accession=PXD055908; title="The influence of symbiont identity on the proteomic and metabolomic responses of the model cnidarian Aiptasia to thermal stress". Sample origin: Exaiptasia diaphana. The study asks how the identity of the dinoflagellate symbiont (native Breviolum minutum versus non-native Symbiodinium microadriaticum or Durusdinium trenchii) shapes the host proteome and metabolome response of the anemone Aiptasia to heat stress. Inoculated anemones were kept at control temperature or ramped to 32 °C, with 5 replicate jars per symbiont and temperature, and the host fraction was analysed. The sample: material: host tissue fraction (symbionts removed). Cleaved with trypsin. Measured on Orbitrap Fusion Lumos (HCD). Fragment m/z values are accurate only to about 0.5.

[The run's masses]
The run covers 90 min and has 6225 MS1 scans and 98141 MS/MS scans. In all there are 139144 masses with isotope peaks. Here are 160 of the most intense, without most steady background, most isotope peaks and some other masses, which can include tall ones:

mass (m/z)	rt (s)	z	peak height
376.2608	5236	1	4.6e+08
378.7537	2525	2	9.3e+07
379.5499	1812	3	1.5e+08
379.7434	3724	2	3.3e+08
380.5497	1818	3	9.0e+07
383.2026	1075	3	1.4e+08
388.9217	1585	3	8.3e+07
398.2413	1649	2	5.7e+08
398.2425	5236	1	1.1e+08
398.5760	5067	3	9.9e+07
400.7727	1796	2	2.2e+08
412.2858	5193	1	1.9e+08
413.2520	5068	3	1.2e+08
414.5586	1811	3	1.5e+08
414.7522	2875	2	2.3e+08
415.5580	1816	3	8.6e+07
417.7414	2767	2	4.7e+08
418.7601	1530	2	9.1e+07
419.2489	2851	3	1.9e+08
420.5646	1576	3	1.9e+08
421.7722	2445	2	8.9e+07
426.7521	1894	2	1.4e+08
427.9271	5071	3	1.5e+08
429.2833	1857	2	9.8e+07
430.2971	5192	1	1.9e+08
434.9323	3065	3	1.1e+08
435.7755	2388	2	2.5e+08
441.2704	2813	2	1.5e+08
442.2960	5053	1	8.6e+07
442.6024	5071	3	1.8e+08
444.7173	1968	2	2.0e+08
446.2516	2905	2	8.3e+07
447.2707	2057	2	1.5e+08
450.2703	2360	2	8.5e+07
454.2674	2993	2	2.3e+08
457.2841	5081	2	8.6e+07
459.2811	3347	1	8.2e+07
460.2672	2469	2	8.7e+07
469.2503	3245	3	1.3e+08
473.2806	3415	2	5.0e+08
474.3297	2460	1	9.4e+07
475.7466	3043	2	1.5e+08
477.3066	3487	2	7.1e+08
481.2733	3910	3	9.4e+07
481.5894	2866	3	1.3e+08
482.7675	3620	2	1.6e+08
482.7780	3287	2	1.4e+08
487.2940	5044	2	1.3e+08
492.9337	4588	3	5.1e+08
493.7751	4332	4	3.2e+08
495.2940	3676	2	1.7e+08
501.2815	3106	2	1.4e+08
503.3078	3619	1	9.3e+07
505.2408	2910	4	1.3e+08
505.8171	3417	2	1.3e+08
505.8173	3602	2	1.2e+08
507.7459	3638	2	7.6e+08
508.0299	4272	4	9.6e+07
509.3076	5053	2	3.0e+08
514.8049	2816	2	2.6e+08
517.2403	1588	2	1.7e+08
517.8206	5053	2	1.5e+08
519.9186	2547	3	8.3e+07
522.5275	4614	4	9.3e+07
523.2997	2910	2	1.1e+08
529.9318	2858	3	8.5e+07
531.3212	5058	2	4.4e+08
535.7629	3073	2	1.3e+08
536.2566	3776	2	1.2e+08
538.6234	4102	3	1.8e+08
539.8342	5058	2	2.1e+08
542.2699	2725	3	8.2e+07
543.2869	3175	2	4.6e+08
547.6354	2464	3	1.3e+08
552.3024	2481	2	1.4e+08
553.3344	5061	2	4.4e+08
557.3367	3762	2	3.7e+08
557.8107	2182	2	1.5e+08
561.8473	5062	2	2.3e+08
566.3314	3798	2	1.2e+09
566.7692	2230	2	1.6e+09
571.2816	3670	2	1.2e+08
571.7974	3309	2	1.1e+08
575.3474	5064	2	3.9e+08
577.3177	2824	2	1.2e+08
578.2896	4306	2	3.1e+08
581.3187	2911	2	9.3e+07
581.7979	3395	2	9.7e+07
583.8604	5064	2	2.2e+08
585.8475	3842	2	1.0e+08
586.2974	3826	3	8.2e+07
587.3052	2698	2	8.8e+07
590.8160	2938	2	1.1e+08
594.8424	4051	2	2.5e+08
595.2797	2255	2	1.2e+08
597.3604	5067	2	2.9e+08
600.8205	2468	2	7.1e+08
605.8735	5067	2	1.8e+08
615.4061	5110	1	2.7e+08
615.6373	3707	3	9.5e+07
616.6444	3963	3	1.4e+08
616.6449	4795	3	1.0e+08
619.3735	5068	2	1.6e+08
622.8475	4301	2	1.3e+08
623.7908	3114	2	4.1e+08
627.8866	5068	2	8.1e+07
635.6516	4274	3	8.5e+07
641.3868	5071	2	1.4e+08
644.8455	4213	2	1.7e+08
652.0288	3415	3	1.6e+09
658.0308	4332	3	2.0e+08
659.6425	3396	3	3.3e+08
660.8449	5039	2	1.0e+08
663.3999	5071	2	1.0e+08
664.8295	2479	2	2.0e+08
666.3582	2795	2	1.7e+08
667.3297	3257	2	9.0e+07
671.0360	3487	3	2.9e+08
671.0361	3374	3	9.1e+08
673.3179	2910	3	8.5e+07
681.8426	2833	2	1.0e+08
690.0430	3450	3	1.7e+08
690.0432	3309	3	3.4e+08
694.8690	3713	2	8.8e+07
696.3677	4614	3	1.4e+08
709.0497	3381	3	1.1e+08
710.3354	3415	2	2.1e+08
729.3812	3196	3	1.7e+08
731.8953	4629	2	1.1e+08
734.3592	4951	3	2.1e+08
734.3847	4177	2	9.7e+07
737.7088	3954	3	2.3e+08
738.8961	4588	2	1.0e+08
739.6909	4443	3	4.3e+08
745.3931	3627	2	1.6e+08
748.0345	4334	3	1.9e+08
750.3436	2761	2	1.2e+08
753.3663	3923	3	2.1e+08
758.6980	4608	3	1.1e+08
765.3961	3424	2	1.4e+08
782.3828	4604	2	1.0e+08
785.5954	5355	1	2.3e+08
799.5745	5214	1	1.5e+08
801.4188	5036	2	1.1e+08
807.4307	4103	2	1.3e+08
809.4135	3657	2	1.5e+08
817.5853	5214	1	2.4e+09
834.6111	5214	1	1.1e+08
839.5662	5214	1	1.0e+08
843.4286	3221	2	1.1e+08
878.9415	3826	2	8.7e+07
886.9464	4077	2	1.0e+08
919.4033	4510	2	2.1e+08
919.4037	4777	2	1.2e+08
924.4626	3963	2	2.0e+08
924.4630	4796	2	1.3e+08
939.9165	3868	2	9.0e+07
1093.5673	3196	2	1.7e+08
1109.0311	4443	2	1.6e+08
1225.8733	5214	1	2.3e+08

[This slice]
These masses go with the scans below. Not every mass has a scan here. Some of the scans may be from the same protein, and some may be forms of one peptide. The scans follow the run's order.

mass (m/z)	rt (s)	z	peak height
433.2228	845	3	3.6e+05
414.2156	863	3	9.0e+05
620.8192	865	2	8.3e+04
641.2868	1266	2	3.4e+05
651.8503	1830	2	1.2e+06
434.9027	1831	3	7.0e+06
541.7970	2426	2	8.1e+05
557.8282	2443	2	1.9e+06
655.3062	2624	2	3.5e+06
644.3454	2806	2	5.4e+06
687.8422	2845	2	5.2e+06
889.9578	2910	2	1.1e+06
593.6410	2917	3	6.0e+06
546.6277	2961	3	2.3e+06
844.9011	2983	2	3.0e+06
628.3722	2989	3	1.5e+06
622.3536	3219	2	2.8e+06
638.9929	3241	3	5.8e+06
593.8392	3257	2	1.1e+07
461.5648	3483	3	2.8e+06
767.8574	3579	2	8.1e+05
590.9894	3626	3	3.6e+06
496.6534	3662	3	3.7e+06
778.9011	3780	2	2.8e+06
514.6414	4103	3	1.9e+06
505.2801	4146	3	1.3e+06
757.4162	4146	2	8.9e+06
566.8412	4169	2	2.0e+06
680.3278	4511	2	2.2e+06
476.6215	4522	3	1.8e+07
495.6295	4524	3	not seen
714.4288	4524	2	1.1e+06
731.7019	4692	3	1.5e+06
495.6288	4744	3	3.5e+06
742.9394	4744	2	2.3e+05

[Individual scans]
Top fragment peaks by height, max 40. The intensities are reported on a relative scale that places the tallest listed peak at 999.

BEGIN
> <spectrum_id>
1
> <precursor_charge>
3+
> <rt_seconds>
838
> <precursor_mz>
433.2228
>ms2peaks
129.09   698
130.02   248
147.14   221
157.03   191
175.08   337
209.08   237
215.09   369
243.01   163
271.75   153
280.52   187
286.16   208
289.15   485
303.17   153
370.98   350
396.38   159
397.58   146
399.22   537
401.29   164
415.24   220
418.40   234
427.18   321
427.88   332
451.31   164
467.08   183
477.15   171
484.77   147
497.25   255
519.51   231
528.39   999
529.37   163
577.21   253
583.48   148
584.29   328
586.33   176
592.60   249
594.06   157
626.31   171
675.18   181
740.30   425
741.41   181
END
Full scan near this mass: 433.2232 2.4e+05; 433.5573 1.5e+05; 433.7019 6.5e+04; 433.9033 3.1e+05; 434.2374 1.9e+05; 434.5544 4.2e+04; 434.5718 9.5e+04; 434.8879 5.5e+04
Putative peptide: LESDLNEH[+57.0215]KR
Reliability: 70%
From: Uncharacterized protein (A0A913XCH2), if the peptide is right
Assignments: 157.03 (y1-H2O), 175.08 (y1), 215.09 (a2), 243.01 (b2), 286.16 (y2-NH3), 303.17 (y2), 370.98 (y5^2), 401.29 (b7^2), 484.77 (y7^2), 497.25 (y3), 528.39 (y8^2), 626.31 (y4), 740.30 (y5), 741.41 (y5 iso1)

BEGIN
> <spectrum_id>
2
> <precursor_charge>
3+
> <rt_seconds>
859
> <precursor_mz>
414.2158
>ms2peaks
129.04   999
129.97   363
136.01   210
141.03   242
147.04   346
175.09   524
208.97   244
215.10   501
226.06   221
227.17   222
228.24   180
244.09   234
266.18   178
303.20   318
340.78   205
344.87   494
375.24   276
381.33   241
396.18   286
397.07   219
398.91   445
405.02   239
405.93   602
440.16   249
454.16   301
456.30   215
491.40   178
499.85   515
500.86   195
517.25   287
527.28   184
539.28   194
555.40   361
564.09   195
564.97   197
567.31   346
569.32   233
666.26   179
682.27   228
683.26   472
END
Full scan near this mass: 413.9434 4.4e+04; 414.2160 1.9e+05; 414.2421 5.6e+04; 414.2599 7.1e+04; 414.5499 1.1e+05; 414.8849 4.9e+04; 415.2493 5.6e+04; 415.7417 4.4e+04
Putative peptide: LESDLNEHKR
Reliability: 99%
From: Uncharacterized protein (A0A913XCH2)
Assignments: 175.09 (y1), 215.10 (a2), 303.20 (y2), 398.91 (y6^2), 440.16 (y3), 456.30 (y7^2), 499.85 (y8^2), 569.32 (y4), 666.26 (y5-NH3), 683.26 (y5)

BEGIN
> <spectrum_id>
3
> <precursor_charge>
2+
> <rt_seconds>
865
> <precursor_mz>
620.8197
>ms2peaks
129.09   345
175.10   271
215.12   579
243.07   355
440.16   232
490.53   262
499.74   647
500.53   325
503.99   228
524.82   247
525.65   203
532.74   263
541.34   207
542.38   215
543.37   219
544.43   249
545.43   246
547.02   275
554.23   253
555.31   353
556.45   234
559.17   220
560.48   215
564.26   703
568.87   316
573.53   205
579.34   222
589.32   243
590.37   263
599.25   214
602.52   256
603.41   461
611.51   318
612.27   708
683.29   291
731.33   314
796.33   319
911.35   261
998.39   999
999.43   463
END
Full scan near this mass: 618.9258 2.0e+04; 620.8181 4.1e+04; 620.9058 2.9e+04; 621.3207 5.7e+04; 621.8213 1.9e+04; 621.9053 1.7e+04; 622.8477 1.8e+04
The same neutral mass as scan 2, at another charge and at about the same time. Recurring here: that scan's y1, y3, y5 and y8^2.
Putative peptide: LESDLNEHKR
Reliability: 99%
From: Uncharacterized protein (A0A913XCH2)
Assignments: 175.10 (y1), 215.12 (a2), 243.07 (b2), 440.16 (y3), 499.74 (y8^2), 564.26 (y9^2), 611.51 (prec-H2O^2), 683.29 (y5), 796.33 (y6), 911.35 (y7), 998.39 (y8), 999.43 (y8 iso1)

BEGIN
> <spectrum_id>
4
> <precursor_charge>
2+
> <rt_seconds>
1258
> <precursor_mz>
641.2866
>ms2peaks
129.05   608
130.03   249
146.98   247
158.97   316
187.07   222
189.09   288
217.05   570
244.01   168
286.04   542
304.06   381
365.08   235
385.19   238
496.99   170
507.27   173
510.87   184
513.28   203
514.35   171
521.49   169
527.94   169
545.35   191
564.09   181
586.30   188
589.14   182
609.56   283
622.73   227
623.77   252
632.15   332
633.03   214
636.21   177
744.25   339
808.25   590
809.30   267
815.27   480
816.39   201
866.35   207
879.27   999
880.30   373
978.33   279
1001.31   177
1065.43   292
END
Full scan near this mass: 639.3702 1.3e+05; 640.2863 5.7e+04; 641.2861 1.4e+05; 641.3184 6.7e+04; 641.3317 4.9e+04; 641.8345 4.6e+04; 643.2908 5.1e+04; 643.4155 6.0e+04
Putative peptide: SESVAGDEAAAM[+15.9949]K
Reliability: 99%
From: Uncharacterized protein (A0A913XCH2)
Assignments: 129.05 (y1-H2O), 146.98 (y1), 189.09 (a2), 217.05 (b2), 286.04 (b3-H2O), 304.06 (b3), 365.08 (y3), 385.19 (b4-H2O), 507.27 (y5), 632.15 (prec-H2O^2), 636.21 (y6), 808.25 (y8), 809.30 (y8 iso1), 879.27 (y9), 880.30 (y9 iso1), 978.33 (y10), 1065.43 (y11)

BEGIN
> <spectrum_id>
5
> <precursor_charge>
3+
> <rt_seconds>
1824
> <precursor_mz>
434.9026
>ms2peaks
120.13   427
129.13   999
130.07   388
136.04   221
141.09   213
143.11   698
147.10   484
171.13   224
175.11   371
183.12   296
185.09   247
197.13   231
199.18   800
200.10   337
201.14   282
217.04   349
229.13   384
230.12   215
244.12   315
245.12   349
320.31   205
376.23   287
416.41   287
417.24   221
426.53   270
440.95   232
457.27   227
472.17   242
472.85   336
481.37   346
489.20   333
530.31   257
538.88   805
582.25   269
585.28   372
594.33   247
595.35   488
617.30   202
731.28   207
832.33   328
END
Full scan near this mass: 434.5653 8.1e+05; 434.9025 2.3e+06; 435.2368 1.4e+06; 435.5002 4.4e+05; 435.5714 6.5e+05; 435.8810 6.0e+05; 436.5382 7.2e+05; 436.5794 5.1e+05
Putative peptide: LLDETNKLNDK
Reliability: 99%
From: Uncharacterized protein (A0A913XCH2)
Assignments: 129.13 (y1-H2O), 147.10 (y1), 199.18 (a2), 376.23 (y3), 472.17 (y4-NH3 or y8-H2O^2), 481.37 (y8^2), 489.20 (y4), 538.88 (y9^2), 595.35 (y10^2), 617.30 (y5), 731.28 (y6), 832.33 (y7)

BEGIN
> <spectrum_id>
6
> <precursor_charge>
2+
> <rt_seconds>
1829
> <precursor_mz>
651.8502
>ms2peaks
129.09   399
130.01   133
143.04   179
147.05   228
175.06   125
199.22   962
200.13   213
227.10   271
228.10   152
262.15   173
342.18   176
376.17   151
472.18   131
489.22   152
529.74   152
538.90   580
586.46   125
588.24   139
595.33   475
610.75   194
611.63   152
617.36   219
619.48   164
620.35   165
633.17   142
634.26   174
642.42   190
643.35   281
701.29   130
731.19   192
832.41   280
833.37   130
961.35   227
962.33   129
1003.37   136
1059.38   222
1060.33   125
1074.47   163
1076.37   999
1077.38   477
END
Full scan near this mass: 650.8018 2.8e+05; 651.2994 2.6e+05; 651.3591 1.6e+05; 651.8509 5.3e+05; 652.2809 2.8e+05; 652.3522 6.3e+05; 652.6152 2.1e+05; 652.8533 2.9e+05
The same neutral mass as scan 5, in a different charge state and at about the same time. The peaks in common include that scan's y1, y3, y4, y5, y6, y7, y9^2 and y10^2.
Putative peptide: LLDETNKLNDK
Reliability: 99%
From: Uncharacterized protein (A0A913XCH2)
Assignments: 129.09 (y1-H2O), 147.05 (y1), 199.22 (a2), 227.10 (b2), 262.15 (y2), 342.18 (b3), 376.17 (y3), 472.18 (y4-NH3 or y8-H2O^2), 489.22 (y4), 538.90 (y9^2), 595.33 (y10^2), 617.36 (y5), 731.19 (y6), 832.41 (y7), 833.37 (y7 iso1), 961.35 (y8), 962.33 (y8 iso1), 1059.38 (y9-NH3), 1060.33 (y9-NH3 iso1), 1076.37 (y9), 1077.38 (y9 iso1)

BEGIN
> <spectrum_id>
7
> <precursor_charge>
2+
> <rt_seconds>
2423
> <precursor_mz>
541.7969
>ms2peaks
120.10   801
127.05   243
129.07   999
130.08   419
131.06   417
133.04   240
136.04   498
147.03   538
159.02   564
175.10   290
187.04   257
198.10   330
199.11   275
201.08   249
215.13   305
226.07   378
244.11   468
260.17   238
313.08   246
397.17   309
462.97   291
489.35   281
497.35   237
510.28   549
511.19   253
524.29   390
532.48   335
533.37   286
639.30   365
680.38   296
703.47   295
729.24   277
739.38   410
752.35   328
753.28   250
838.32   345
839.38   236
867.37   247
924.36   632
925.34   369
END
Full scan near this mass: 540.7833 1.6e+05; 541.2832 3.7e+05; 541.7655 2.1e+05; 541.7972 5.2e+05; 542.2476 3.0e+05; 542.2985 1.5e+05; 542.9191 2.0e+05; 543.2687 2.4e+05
Putative peptide: GTGDLEIHLK
Reliability: 99%
From: Uncharacterized protein (A0A913XCH2)
Assignments: 129.07 (y1-H2O), 147.03 (y1), 159.02 (b2), 198.10 (b3-H2O), 260.17 (y2), 313.08 (b4-H2O), 397.17 (y3), 462.97 (y8^2), 510.28 (y4), 511.19 (y4 iso1), 532.48 (prec-H2O^2), 639.30 (y5), 752.35 (y6), 867.37 (y7), 924.36 (y8), 925.34 (y8 iso1)

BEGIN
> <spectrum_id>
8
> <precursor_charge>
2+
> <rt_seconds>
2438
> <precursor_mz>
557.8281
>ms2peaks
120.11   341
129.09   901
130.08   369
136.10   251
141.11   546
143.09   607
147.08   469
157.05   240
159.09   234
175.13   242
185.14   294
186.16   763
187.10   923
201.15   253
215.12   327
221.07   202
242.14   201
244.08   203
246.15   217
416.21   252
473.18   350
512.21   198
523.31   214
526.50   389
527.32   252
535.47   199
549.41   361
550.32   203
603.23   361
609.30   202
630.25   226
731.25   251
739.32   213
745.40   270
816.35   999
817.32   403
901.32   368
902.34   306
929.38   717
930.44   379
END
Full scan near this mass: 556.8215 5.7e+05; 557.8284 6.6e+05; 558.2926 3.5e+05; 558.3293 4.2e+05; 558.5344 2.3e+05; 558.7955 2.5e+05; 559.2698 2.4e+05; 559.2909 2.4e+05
Putative peptide: [+57.0215]-KLADVDGLVK
Reliability: 80%
Not ruled out: K[+57.0215]LADVDGLVK [5%]
From: Uncharacterized protein (A0A913XCH2)
Assignments (top candidate): 129.09 (y1-H2O), 147.08 (y1), 186.16 (b1), 246.15 (y2), 416.21 (y4), 630.25 (y6), 739.32 (b7-NH3), 745.40 (y7), 816.35 (y8), 817.32 (y8 iso1), 929.38 (y9), 930.44 (y9 iso1)

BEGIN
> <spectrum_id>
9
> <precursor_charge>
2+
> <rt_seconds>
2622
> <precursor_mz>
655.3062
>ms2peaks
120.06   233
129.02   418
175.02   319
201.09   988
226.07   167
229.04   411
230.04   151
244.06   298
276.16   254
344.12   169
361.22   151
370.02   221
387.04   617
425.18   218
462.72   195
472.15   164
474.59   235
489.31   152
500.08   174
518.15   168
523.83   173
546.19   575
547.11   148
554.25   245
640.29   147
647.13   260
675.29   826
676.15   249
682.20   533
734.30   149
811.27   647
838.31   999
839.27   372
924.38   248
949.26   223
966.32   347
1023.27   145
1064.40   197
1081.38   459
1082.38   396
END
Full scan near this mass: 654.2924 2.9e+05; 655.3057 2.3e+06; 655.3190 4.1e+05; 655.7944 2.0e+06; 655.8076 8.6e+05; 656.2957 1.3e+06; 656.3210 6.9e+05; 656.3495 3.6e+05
Putative peptide: DLDQYEGNVTR
Reliability: 99%
From: Uncharacterized protein (A0A913XCH2)
Assignments: 175.02 (y1), 201.09 (a2), 229.04 (b2), 276.16 (y2), 344.12 (b3), 472.15 (b4), 489.31 (y4), 546.19 (y5), 547.11 (y5 iso1), 675.29 (y6), 676.15 (y6 iso1), 838.31 (y7), 839.27 (y7 iso1), 949.26 (y8-NH3), 966.32 (y8), 1064.40 (y9-NH3), 1081.38 (y9), 1082.38 (y9 iso1)

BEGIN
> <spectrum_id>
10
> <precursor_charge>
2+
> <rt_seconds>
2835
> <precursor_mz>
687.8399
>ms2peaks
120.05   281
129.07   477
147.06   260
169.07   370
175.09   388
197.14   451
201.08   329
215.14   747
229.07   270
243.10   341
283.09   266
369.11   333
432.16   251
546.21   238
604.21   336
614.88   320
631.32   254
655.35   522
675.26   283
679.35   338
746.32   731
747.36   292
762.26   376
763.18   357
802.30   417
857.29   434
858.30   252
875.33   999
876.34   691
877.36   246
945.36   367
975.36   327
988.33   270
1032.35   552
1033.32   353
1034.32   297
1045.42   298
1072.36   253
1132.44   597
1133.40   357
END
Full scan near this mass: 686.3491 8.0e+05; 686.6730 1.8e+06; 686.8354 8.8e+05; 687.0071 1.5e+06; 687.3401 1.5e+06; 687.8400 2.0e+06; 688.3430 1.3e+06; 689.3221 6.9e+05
Putative peptide: ELSGLEAENDGLK
Reliability: 99%
From: Uncharacterized protein (A0A913XCH2)
Assignments: 129.07 (y1-H2O), 147.06 (y1), 215.14 (a2), 243.10 (b2), 369.11 (b4-H2O), 432.16 (y4), 546.21 (y5), 675.26 (y6), 746.32 (y7), 747.36 (y7 iso1), 875.33 (y8), 876.34 (y8 iso1), 988.33 (y9), 1045.42 (y10), 1132.44 (y11), 1133.40 (y11 iso1)

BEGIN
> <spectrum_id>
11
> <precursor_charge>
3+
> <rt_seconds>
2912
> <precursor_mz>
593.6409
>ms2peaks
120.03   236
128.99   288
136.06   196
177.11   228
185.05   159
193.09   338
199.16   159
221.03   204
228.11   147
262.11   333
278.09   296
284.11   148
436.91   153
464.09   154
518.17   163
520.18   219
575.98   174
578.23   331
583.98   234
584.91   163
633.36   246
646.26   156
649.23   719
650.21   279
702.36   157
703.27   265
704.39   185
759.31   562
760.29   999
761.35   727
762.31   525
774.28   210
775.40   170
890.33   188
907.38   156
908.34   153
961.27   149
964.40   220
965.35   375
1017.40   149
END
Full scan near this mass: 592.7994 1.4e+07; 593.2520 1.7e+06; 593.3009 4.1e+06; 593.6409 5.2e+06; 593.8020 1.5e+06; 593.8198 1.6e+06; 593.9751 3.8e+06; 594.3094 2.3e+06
Putative peptide: KYDILQQQLANSDSR
Reliability: 99%
From: Uncharacterized protein (A0A913XCH2)
Assignments: 136.06 (imm. Y), 262.11 (y2), 464.09 (y4), 520.18 (b4), 578.23 (y5), 633.36 (b5), 649.23 (y6), 650.21 (y6 iso1), 702.36 (b12^2), 759.31 (b13^2), 890.33 (y8), 1017.40 (b8)

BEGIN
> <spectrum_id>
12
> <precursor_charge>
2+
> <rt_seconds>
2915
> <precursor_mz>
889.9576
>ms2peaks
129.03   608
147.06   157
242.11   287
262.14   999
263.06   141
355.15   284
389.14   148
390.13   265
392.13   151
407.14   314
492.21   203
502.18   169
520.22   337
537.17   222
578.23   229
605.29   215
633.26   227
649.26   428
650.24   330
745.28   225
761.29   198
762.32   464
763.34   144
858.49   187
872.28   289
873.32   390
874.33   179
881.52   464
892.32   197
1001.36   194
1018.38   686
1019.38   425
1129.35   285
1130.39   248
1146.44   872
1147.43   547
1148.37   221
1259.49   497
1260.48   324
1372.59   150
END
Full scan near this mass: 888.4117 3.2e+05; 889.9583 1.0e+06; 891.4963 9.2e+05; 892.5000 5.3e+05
Same neutral mass as scan 11, at another charge and at about the same time. Shared peaks include scan 11's b4, b5, y2, y5 and y6.
Putative peptide: KYDILQQQLANSDSR
Reliability: 99%
From: Uncharacterized protein (A0A913XCH2)
Assignments: 262.14 (y2), 389.14 (b3-H2O), 390.13 (b3-NH3), 407.14 (b3), 492.21 (a4), 502.18 (b4-H2O), 520.22 (b4), 578.23 (y5), 605.29 (a5), 633.26 (b5), 649.26 (y6), 745.28 (y7-NH3), 761.29 (b6), 762.32 (y7), 763.34 (y7 iso1), 872.28 (y8-H2O or b7-NH3), 873.32 (y8-NH3), 874.33 (y8-NH3 iso1), 1001.36 (y9-NH3), 1018.38 (y9), 1019.38 (y9 iso1), 1146.44 (y10), 1147.43 (y10 iso1), 1259.49 (y11), 1260.48 (y11 iso1), 1372.59 (y12)

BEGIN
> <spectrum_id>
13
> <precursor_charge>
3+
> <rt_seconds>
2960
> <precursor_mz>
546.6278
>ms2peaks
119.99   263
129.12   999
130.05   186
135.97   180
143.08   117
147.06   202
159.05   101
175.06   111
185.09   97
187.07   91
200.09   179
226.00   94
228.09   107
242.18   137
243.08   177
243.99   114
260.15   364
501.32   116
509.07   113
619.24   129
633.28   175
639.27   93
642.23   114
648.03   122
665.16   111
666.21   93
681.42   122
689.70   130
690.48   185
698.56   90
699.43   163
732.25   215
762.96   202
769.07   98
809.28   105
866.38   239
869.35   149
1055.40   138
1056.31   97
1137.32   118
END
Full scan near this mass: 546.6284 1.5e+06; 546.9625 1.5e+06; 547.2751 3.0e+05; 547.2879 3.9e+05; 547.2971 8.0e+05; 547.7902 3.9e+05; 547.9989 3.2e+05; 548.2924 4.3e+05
Putative peptide: LKNQVWHLEDDLK
Reliability: 99%
From: Uncharacterized protein (A0A913XCH2)
Assignments: 129.12 (y1-H2O), 147.06 (y1), 159.05 (imm. W), 242.18 (b2), 243.08 (y2-NH3 or b4^2), 260.15 (y2), 501.32 (b8-H2O^2), 509.07 (y12^3), 619.24 (y5), 642.23 (y10^2), 689.70 (b11^2 or y11-H2O^2), 732.25 (y6), 762.96 (y12^2), 869.35 (y7), 1055.40 (y8), 1056.31 (y8 iso1)

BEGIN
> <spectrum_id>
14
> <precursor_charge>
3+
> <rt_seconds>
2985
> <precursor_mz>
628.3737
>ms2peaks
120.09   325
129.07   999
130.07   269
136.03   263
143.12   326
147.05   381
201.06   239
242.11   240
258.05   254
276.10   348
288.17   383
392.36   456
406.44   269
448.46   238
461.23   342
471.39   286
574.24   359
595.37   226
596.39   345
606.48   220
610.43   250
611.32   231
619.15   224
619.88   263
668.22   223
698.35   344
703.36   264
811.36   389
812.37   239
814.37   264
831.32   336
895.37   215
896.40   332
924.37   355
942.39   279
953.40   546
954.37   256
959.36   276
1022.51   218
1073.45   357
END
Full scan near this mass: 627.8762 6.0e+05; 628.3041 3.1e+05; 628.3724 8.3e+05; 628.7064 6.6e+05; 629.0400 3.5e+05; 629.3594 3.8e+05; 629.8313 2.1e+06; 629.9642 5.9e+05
Putative peptide: LKKDNVILQQEISNLK
Reliability: 99%
From: Uncharacterized protein (A0A913XCH2)
Assignments: 129.07 (y1-H2O), 147.05 (y1), 242.11 (b2), 406.44 (b7^2), 461.23 (y4), 471.39 (y8-H2O^2), 574.24 (y5), 698.35 (b6), 703.36 (y6), 811.36 (b7), 814.37 (y7-NH3), 831.32 (y7), 924.37 (b8), 942.39 (y8-NH3), 959.36 (y8)

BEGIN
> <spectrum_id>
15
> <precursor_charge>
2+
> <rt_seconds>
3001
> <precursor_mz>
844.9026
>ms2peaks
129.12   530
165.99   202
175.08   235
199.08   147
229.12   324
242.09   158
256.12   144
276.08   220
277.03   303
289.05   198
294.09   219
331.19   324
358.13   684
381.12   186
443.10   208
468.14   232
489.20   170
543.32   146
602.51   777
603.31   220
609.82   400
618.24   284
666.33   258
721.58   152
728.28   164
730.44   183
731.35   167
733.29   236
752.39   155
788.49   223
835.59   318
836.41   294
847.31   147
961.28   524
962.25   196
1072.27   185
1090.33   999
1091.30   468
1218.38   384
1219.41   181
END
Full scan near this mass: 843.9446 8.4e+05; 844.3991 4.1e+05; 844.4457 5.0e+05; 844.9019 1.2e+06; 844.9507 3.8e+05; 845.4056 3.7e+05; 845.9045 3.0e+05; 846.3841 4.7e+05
Putative peptide: IDELKEDLDEAENR
Reliability: 99%
From: Uncharacterized protein (A0A913XCH2)
Assignments: 175.08 (y1), 229.12 (b2), 289.05 (y2), 358.13 (b3), 489.20 (y4), 609.82 (y10^2), 618.24 (y5), 666.33 (y11^2), 728.28 (b6), 733.29 (y6), 788.49 (y13^2), 835.59 (prec-H2O^2), 961.28 (y8), 962.25 (y8 iso1), 1090.33 (y9), 1091.30 (y9 iso1), 1218.38 (y10), 1219.41 (y10 iso1)

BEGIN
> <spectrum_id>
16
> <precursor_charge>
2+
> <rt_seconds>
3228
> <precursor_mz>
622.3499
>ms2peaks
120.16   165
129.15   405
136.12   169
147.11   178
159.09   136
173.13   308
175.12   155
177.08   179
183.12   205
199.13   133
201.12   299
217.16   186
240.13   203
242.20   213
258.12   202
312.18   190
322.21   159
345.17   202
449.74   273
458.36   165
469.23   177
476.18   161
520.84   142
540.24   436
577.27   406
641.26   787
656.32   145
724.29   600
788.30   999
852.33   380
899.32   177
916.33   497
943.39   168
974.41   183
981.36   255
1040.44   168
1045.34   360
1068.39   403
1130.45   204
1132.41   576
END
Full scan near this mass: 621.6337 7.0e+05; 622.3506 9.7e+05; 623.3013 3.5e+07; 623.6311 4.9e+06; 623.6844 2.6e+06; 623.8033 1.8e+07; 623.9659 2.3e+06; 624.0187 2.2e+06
Putative peptide: ISD[+57.0215]LELQLQK
Reliability: 20%
Not ruled out: ISDLE[+57.0215]LQLQK [15%]
From: Uncharacterized protein (A0A913XCH2), if the peptide is right
Assignments (top candidate): 129.15 (y1-H2O), 147.11 (y1), 173.13 (a2), 183.12 (b2-H2O), 201.12 (b2), 258.12 (y2-NH3), 345.17 (a3), 458.36 (a4), 1130.45 (y9)

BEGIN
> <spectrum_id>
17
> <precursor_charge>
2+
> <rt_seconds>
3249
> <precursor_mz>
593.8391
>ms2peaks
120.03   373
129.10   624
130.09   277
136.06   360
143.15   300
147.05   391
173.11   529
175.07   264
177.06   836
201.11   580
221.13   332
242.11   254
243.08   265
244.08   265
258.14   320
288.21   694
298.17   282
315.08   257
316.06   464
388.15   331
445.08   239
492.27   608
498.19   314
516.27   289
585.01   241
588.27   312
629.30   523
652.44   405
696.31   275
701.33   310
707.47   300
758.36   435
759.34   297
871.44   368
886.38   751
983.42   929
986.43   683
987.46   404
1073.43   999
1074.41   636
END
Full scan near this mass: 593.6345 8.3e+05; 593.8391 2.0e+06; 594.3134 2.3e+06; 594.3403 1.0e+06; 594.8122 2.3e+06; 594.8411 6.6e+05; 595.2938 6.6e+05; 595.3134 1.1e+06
Putative peptide: ISDLELQLQK
Reliability: 99%
From: Uncharacterized protein (A0A913XCH2)
Assignments: 147.05 (y1), 173.11 (a2), 201.11 (b2), 288.21 (a3), 298.17 (b3-H2O), 315.08 (y5^2), 316.06 (b3), 388.15 (y3), 498.19 (y4-H2O), 516.27 (y4), 585.01 (prec-H2O^2), 629.30 (y5), 758.36 (y6), 871.44 (y7), 986.43 (y8), 987.46 (y8 iso1), 1073.43 (y9), 1074.41 (y9 iso1)

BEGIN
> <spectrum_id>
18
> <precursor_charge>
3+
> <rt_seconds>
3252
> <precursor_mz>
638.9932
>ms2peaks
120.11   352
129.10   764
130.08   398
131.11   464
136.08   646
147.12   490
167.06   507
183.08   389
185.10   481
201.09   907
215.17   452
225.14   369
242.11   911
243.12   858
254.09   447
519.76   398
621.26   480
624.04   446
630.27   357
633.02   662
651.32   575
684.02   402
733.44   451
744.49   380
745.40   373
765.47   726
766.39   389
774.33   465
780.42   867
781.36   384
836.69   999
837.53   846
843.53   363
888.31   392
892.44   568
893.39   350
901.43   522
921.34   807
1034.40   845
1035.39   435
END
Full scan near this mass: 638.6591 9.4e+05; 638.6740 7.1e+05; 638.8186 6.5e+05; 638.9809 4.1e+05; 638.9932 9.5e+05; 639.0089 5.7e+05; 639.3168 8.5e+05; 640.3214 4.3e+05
Putative peptide: LQLAELENDNEIRNDK selected as M+1
Reliability: 99%
From: Uncharacterized protein (A0A913XCH2)
Assignments: 129.10 (y1-H2O), 147.12 (y1), 242.11 (b2), 624.04 (y10^2), 633.02 (prec-H2O^3), 774.33 (y6), 780.42 (y13^2), 836.69 (y14^2), 888.31 (y7), 901.43 (y15^2)

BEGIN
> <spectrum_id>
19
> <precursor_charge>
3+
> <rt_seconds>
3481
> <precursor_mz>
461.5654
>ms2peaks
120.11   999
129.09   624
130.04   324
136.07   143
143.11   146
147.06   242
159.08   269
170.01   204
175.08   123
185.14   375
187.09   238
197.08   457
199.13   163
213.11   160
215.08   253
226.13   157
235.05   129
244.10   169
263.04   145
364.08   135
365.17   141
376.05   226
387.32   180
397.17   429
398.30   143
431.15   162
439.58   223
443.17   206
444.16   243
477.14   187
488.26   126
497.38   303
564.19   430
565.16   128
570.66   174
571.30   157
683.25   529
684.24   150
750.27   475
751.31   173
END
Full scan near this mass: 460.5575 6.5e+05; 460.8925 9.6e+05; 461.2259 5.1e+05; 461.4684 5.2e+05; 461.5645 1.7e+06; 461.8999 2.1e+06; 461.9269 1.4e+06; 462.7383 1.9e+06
Putative peptide: ELFDKWSGC[+57.0215]IK
Reliability: 99%
From: Uncharacterized protein (A0A913Y9T2)
Assignments: 120.11 (imm. F), 129.09 (y1-H2O), 147.06 (y1), 159.08 (imm. W), 215.08 (a2), 376.05 (y6^2), 439.58 (y7^2), 477.14 (y4), 497.38 (y8^2), 564.19 (y5), 565.16 (y5 iso1), 570.66 (y9^2), 750.27 (y6), 751.31 (y6 iso1)

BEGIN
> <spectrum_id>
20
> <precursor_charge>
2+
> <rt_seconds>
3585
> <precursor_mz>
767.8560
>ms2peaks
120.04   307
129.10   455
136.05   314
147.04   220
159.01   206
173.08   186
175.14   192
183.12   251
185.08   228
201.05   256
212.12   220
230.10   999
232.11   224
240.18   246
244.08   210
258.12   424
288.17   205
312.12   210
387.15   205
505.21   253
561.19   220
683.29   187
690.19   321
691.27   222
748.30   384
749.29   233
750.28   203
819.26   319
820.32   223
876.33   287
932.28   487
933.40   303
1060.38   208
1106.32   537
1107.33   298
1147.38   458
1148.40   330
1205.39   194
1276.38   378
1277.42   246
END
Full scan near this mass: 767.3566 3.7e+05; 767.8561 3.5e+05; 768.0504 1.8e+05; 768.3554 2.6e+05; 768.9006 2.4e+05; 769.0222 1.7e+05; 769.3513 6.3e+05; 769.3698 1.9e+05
Putative peptide: LSEVDDQGWC[+57.0215]LGR
Reliability: 99%
From: Protein kinase C and casein kinase substrate in neurons protein 2-like (A0A913WVF7)
Assignments: 159.01 (imm. W), 173.08 (a2), 175.14 (y1), 183.12 (b2-H2O), 201.05 (b2), 232.11 (y2), 312.12 (b3-H2O), 505.21 (y4), 691.27 (y5), 748.30 (y6), 749.29 (y6 iso1), 876.33 (y7), 1106.32 (y9), 1107.33 (y9 iso1), 1205.39 (y10)

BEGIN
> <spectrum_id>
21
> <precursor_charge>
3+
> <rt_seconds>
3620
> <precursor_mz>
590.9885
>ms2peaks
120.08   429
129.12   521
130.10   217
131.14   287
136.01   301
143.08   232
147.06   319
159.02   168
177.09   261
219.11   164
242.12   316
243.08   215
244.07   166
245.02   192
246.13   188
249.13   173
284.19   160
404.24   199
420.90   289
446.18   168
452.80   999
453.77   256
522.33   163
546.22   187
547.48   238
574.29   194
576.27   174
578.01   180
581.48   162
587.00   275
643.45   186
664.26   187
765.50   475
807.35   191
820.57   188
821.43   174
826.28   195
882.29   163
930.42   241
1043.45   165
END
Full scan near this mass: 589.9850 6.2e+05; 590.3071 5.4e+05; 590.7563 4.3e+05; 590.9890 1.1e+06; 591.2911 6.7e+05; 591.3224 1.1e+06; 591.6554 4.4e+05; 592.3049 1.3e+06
Putative peptide: LQDEIEIENLKAEVK
Reliability: 99%
From: Uncharacterized protein (A0A913XCH2)
Assignments: 129.12 (y1-H2O), 147.06 (y1), 242.12 (b2), 246.13 (y2), 446.18 (y4), 522.33 (y9^2), 574.29 (y5), 578.01 (y10-H2O^2), 587.00 (y10^2), 643.45 (y11^2), 765.50 (y13^2), 820.57 (y14-H2O^2), 930.42 (y8), 1043.45 (y9)

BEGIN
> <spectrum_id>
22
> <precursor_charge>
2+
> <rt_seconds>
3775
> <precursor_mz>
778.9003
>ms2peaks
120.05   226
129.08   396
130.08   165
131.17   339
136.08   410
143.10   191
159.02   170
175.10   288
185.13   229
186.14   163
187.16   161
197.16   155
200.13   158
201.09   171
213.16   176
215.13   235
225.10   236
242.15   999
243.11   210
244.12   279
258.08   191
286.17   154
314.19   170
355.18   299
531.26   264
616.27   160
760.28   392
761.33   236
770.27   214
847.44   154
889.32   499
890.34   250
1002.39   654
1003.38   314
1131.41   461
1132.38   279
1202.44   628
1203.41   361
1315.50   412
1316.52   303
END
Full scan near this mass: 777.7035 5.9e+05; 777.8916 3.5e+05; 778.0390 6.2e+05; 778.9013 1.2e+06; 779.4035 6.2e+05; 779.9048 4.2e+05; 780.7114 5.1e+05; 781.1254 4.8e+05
Putative peptide: LQLAELENDNEIR
Reliability: 99%
From: Uncharacterized protein (A0A913XCH2)
Assignments: 175.10 (y1), 225.10 (b2-NH3), 242.15 (b2), 355.18 (b3), 531.26 (y4), 760.28 (y6), 761.33 (y6 iso1), 889.32 (y7), 890.34 (y7 iso1), 1002.39 (y8), 1003.38 (y8 iso1), 1131.41 (y9), 1132.38 (y9 iso1), 1202.44 (y10), 1203.41 (y10 iso1), 1315.50 (y11), 1316.52 (y11 iso1)

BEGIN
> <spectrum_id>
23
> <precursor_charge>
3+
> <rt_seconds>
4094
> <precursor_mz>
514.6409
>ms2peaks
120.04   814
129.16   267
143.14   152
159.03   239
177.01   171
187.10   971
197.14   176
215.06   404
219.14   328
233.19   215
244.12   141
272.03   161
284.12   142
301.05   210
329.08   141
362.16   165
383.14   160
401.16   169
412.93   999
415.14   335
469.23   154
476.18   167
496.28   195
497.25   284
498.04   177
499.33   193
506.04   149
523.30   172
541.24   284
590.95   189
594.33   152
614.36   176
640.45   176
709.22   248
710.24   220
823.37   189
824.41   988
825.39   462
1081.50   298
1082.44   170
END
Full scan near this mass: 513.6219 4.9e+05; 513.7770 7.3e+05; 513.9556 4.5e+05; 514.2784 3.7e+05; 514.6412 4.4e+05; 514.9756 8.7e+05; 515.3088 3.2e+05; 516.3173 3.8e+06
Putative peptide: TLFVSGLPIDVKPR
Reliability: 99%
From: RRM domain-containing protein (A0A913X565)
Assignments: 120.04 (imm. F), 187.10 (a2), 197.14 (b2-H2O), 215.06 (b2), 272.03 (y2), 362.16 (b3), 383.14 (y3-NH3), 412.93 (y7^2), 469.23 (y8^2), 499.33 (y4), 541.24 (y10^2), 590.95 (y11^2), 614.36 (y5), 824.41 (y7), 825.39 (y7 iso1), 1081.50 (y10), 1082.44 (y10 iso1)

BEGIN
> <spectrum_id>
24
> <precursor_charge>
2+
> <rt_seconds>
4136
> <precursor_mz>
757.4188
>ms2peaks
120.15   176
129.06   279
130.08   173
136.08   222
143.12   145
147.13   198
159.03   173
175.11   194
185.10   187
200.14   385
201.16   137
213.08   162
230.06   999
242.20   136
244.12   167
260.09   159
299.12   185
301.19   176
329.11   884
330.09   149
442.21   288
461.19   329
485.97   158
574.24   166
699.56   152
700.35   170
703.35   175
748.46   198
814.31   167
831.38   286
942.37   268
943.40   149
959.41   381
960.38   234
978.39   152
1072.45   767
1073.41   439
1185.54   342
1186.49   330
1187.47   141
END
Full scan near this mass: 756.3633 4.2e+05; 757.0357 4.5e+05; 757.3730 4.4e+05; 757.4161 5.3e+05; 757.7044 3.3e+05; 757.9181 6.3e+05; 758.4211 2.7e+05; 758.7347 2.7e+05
Compared with scan 14, this peptide measures about 369.28 Da lighter. Shared peaks include scan 14's y1, y4, y5, y6, y7 and y8. Shifted by that mass: that scan's b6 to 329.11 (b3 here), b7 to 442.21 (b4 here).
Putative peptide: DNVILQQEISNLK
Reliability: 99%
From: Uncharacterized protein (A0A913XCH2)
Assignments: 129.06 (y1-H2O), 147.13 (y1), 213.08 (b2-NH3), 230.06 (b2), 242.20 (y2-H2O), 260.09 (y2), 301.19 (a3), 329.11 (b3), 442.21 (b4), 461.19 (y4), 574.24 (y5), 700.35 (y12^2), 703.35 (y6), 748.46 (prec-H2O^2), 814.31 (y7-NH3), 831.38 (y7), 942.37 (y8-NH3), 943.40 (y8-NH3 iso1), 959.41 (y8), 960.38 (y8 iso1), 1072.45 (y9), 1073.41 (y9 iso1), 1185.54 (y10)

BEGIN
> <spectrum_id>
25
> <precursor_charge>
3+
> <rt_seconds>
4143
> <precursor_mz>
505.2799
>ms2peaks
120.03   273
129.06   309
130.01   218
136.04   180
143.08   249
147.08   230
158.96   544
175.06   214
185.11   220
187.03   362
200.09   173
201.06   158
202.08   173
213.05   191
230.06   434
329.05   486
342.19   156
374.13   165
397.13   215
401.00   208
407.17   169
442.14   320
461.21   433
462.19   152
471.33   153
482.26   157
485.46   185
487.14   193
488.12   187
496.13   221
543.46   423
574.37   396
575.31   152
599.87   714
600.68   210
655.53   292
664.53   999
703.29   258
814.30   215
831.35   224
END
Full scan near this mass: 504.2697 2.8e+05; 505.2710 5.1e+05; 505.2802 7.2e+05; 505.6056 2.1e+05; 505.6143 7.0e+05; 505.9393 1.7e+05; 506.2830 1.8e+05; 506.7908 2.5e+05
Same neutral mass as scan 24, in a different charge state and at about the same time. Recurring here: scan 24's b2, b3, b4, y1, y4, y5, y6 and y7.
Putative peptide: DNVILQQEISNLK
Reliability: 99%
From: Uncharacterized protein (A0A913XCH2)
Assignments: 129.06 (y1-H2O), 147.08 (y1), 202.08 (a2), 230.06 (b2), 329.05 (b3), 342.19 (b6^2), 374.13 (y3), 397.13 (b7-H2O^2), 407.17 (y7-H2O^2), 442.14 (b4), 461.21 (y4), 462.19 (y4 iso1), 574.37 (y5), 575.31 (y5 iso1), 703.29 (y6), 831.35 (y7)

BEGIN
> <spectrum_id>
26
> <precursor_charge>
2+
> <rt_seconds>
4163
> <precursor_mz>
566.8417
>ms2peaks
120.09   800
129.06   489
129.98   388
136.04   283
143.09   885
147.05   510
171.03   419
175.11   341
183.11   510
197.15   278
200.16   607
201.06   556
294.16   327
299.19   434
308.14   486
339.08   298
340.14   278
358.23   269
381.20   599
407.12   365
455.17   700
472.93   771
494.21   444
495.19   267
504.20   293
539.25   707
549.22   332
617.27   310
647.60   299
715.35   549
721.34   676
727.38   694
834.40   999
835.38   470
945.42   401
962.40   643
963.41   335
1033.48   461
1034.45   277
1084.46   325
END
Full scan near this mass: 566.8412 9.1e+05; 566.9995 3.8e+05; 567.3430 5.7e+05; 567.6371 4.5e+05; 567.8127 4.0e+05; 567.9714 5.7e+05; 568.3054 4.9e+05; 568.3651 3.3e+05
Putative peptide: VAQLNLLSFK
Reliability: 99%
From: Ran GTPase-activating protein 1-like (A0A913XQU9)
Assignments: 120.09 (imm. F), 129.06 (y1-H2O), 143.09 (a2), 147.05 (y1), 171.03 (b2), 294.16 (y2), 299.19 (b3), 381.20 (y3), 494.21 (y4), 721.34 (y6), 834.40 (y7), 835.38 (y7 iso1), 962.40 (y8), 963.41 (y8 iso1), 1033.48 (y9), 1034.45 (y9 iso1)

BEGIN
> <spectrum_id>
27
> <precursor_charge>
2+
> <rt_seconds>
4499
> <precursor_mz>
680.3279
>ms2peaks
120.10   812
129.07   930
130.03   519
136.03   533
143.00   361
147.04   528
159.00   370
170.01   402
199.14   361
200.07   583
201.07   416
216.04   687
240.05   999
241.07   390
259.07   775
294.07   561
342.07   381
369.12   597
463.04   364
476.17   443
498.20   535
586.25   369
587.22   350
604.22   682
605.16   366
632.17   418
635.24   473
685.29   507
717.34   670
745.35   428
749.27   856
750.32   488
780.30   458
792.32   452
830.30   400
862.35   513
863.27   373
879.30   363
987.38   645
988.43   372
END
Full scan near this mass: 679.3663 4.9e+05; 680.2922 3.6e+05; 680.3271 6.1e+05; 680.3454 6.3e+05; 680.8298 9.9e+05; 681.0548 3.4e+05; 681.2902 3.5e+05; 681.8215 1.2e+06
Putative peptide: [-17.0265]-QQEEINDLLM[+15.9949]K
Reliability: 99%
From: Uncharacterized protein (A0A913XCH2)
Assignments: 129.07 (y1-H2O), 147.04 (y1), 240.05 (b2), 294.07 (y2), 369.12 (b3), 498.20 (b4), 635.24 (y5), 749.27 (y6), 750.32 (y6 iso1), 862.35 (y7)

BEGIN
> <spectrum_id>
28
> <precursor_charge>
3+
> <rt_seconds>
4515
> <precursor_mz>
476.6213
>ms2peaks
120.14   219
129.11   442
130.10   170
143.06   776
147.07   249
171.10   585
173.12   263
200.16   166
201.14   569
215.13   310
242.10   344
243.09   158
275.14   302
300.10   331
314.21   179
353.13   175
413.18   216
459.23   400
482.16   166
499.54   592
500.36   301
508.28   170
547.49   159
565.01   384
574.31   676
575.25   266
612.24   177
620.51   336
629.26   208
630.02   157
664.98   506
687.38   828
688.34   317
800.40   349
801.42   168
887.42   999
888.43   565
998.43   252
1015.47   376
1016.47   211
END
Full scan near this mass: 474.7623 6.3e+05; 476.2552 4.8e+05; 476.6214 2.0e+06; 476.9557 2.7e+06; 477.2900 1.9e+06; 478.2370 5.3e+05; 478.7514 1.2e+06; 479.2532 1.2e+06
Putative peptide: VAELQSLIDALKK
Reliability: 99%
From: Uncharacterized protein (A0A913XCH2)
Assignments: 129.11 (y1-H2O), 143.06 (a2), 147.07 (y1), 171.10 (b2), 275.14 (y2), 300.10 (b3), 413.18 (b4), 459.23 (y4), 508.28 (y9^2), 565.01 (y10^2), 574.31 (y5), 575.25 (y5 iso1), 629.26 (y11^2), 664.98 (y12^2), 687.38 (y6), 688.34 (y6 iso1), 800.40 (y7), 801.42 (y7 iso1), 887.42 (y8), 888.43 (y8 iso1), 1015.47 (y9), 1016.47 (y9 iso1)

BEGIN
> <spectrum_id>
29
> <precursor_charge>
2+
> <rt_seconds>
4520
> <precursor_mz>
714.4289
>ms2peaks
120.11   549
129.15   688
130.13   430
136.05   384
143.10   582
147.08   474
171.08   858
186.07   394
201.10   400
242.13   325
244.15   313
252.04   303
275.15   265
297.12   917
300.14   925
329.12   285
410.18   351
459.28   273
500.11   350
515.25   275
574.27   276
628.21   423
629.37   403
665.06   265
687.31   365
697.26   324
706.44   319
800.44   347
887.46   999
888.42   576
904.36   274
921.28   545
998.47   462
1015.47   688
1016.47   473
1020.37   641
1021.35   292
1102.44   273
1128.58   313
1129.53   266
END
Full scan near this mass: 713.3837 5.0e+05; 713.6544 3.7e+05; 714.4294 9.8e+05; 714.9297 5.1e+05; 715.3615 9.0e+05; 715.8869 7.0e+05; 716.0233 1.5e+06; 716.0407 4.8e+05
The same neutral mass as scan 28, in a different charge state and at about the same time. The peaks in common include scan 28's y2, y4, y5, y6, y7, y8, y9 and y12^2.
Putative peptide: VAELQSLIDALKK
Reliability: 99%
From: Uncharacterized protein (A0A913XCH2)
Assignments: 143.10 (a2), 147.08 (y1), 171.08 (b2), 275.15 (y2), 300.14 (b3), 459.28 (y4), 574.27 (y5), 628.21 (b6), 665.06 (y12^2), 687.31 (y6), 800.44 (y7), 887.46 (y8), 888.42 (y8 iso1), 1015.47 (y9), 1016.47 (y9 iso1), 1128.58 (y10), 1129.53 (y10 iso1)

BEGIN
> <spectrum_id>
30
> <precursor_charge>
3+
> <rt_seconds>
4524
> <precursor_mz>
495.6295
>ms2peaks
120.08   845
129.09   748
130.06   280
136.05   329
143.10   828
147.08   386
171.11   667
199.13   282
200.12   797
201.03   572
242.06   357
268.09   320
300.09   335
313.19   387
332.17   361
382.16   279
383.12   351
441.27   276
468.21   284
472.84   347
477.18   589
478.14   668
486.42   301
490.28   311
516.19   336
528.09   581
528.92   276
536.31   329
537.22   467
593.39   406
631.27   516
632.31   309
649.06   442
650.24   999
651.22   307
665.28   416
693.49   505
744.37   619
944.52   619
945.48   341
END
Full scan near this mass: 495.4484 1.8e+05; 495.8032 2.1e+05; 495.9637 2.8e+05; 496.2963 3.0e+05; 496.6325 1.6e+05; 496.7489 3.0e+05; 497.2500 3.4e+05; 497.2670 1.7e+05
Against scan 29, the neutral mass is about 57.02 Da heavier. The peaks in common include scan 29's b2, b3 and y1. Moved by the same mass: that scan's y2 to 332.17, y4 to 516.19, y5 to 631.27, y6 to 744.37, y8 to 944.52.
Putative peptide: VAELQSLIDALK[+57.0215]K
Reliability: 85%
Not ruled out: VAELQSLID[+57.0215]ALKK [5%]
From: Uncharacterized protein (A0A913XCH2)
Assignments (top candidate): 129.09 (y1-H2O), 143.10 (a2), 147.08 (y1), 171.11 (b2), 300.09 (b3), 332.17 (y2), 472.84 (y8^2), 516.19 (y4), 537.22 (y9^2), 593.39 (y10^2), 631.27 (y5), 693.49 (y12^2), 744.37 (y6), 944.52 (y8), 945.48 (y8 iso1)

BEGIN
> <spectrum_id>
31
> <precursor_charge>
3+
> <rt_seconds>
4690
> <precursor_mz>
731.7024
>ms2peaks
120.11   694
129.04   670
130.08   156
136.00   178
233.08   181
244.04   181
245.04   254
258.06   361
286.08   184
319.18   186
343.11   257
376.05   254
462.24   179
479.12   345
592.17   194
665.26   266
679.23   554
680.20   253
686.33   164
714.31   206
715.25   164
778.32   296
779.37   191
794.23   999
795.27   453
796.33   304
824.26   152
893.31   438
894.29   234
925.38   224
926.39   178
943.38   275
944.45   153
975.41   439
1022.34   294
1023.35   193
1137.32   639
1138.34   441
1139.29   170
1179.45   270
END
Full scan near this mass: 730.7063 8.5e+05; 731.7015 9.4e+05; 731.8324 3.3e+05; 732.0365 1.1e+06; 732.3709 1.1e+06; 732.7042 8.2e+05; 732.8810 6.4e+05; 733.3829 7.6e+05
Putative peptide: EQKPSIIFIDEVDSLC[+57.0215]GSR
Reliability: 99%
From: vesicle-fusing ATPase (A0A913YV21)
Assignments: 120.11 (imm. F), 244.04 (y2-H2O), 245.04 (y2-NH3), 258.06 (b2), 286.08 (b5^2), 319.18 (y3), 479.12 (y4), 592.17 (y5), 665.26 (b6-H2O), 679.23 (y6), 680.20 (y6 iso1), 778.32 (b7-H2O), 794.23 (y7), 795.27 (y7 iso1), 893.31 (y8), 894.29 (y8 iso1), 925.38 (b8-H2O), 943.38 (b8), 944.45 (b8 iso1), 1022.34 (y9), 1023.35 (y9 iso1), 1137.32 (y10), 1138.34 (y10 iso1)

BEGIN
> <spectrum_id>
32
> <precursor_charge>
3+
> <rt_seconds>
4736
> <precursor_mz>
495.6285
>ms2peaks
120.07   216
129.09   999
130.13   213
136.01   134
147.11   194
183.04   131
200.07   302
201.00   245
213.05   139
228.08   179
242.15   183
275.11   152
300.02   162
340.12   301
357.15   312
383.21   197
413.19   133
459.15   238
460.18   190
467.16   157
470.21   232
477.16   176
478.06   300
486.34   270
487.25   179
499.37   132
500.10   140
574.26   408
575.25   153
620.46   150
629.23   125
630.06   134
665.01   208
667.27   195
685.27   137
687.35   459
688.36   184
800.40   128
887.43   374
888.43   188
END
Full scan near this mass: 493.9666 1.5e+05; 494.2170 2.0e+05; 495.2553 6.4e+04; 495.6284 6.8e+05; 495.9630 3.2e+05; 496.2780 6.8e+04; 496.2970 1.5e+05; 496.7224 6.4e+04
Compared with scan 29, the neutral mass is about 57.02 Da heavier. The peaks in common include that scan's y1, y2, y4, y5, y6, y7, y8 and y12^2. Shifted by that mass: scan 29's b2 to 228.08, b3 to 357.15, b6 to 685.27.
Putative peptide: [+57.0215]-VAELQSLIDALKK
Reliability: 90%
From: Uncharacterized protein (A0A913XCH2)
Assignments: 129.09 (a1 or y1-H2O), 147.11 (y1), 200.07 (a2), 228.08 (b2), 275.11 (y2), 357.15 (b3), 459.15 (y4), 470.21 (b4), 499.37 (y9-H2O^2), 574.26 (y5), 575.25 (y5 iso1), 620.46 (y11-H2O^2), 629.23 (y11^2), 665.01 (y12^2), 667.27 (b6-H2O), 685.27 (b6), 687.35 (y6), 688.36 (y6 iso1), 800.40 (y7), 887.43 (y8), 888.43 (y8 iso1)

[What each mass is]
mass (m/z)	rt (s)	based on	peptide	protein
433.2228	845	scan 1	LESDLNEH[+57.0215]KR (uncertain)	Uncharacterized protein (A0A913XCH2), if the peptide is right
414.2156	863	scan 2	LESDLNEHKR	Uncharacterized protein (A0A913XCH2)
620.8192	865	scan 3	LESDLNEHKR	Uncharacterized protein (A0A913XCH2)
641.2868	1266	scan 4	SESVAGDEAAAM[+15.9949]K	Uncharacterized protein (A0A913XCH2)
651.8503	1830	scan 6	LLDETNKLNDK	Uncharacterized protein (A0A913XCH2)
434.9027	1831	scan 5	LLDETNKLNDK	Uncharacterized protein (A0A913XCH2)
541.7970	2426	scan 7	GTGDLEIHLK	Uncharacterized protein (A0A913XCH2)
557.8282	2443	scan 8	[+57.0215]-KLADVDGLVK (site uncertain)	Uncharacterized protein (A0A913XCH2)
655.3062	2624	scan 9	DLDQYEGNVTR	Uncharacterized protein (A0A913XCH2)
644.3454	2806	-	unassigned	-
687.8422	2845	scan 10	ELSGLEAENDGLK	Uncharacterized protein (A0A913XCH2)
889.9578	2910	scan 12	KYDILQQQLANSDSR	Uncharacterized protein (A0A913XCH2)
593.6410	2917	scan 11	KYDILQQQLANSDSR	Uncharacterized protein (A0A913XCH2)
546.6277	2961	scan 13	LKNQVWHLEDDLK	Uncharacterized protein (A0A913XCH2)
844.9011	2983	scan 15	IDELKEDLDEAENR	Uncharacterized protein (A0A913XCH2)
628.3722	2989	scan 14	LKKDNVILQQEISNLK	Uncharacterized protein (A0A913XCH2)
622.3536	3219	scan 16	ISD[+57.0215]LELQLQK (only a guess)	Uncharacterized protein (A0A913XCH2), if the peptide is right
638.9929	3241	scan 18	LQLAELENDNEIRNDK selected as M+1	Uncharacterized protein (A0A913XCH2)
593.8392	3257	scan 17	ISDLELQLQK	Uncharacterized protein (A0A913XCH2)
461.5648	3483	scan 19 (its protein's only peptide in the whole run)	ELFDKWSGC[+57.0215]IK	Uncharacterized protein (A0A913Y9T2) (rests on one peptide)
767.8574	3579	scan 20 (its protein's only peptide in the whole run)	LSEVDDQGWC[+57.0215]LGR	Protein kinase C and casein kinase substrate in neurons protein 2-like (A0A913WVF7) (rests on one peptide)
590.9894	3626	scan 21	LQDEIEIENLKAEVK	Uncharacterized protein (A0A913XCH2)
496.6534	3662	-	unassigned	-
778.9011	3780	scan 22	LQLAELENDNEIR	Uncharacterized protein (A0A913XCH2)
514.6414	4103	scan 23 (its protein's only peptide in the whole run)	TLFVSGLPIDVKPR	RRM domain-containing protein (A0A913X565) (rests on one peptide)
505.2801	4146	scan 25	DNVILQQEISNLK	Uncharacterized protein (A0A913XCH2)
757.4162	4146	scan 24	DNVILQQEISNLK	Uncharacterized protein (A0A913XCH2)
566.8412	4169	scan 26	VAQLNLLSFK	Ran GTPase-activating protein 1-like (A0A913XQU9)
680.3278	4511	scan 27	[-17.0265]-QQEEINDLLM[+15.9949]K	Uncharacterized protein (A0A913XCH2)
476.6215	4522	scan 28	VAELQSLIDALKK	Uncharacterized protein (A0A913XCH2)
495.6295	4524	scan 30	VAELQSLIDALK[+57.0215]K (site uncertain)	Uncharacterized protein (A0A913XCH2)
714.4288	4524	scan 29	VAELQSLIDALKK	Uncharacterized protein (A0A913XCH2)
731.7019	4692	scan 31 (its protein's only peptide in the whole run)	EQKPSIIFIDEVDSLC[+57.0215]GSR	vesicle-fusing ATPase (A0A913YV21) (rests on one peptide)
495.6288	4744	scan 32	[+57.0215]-VAELQSLIDALKK	Uncharacterized protein (A0A913XCH2)
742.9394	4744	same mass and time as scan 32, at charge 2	[+57.0215]-VAELQSLIDALKK	Uncharacterized protein (A0A913XCH2)

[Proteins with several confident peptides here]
- Scans 2, 3, 4, 5, 6, 7, 8, 9, 10, 11, 12, 13, 14, 15, 17, 18, 21, 22, 24, 25, 27, 28, 29, 30 and 32: 18 peptides of Uncharacterized protein (A0A913XCH2). These scans cover residues 1852-1864, 1878-1890, 1994-2009, 2032-2046, 2091-2100, 2172-2185, 2238-2250, 2262-2272, 2575-2584, 2618-2627, 2635-2645, 2659-2671, 2705-2714, 2742-2756, 2768-2778 and 2799-2814 of its 3012 residues. Scans 1 and 16 may belong here too.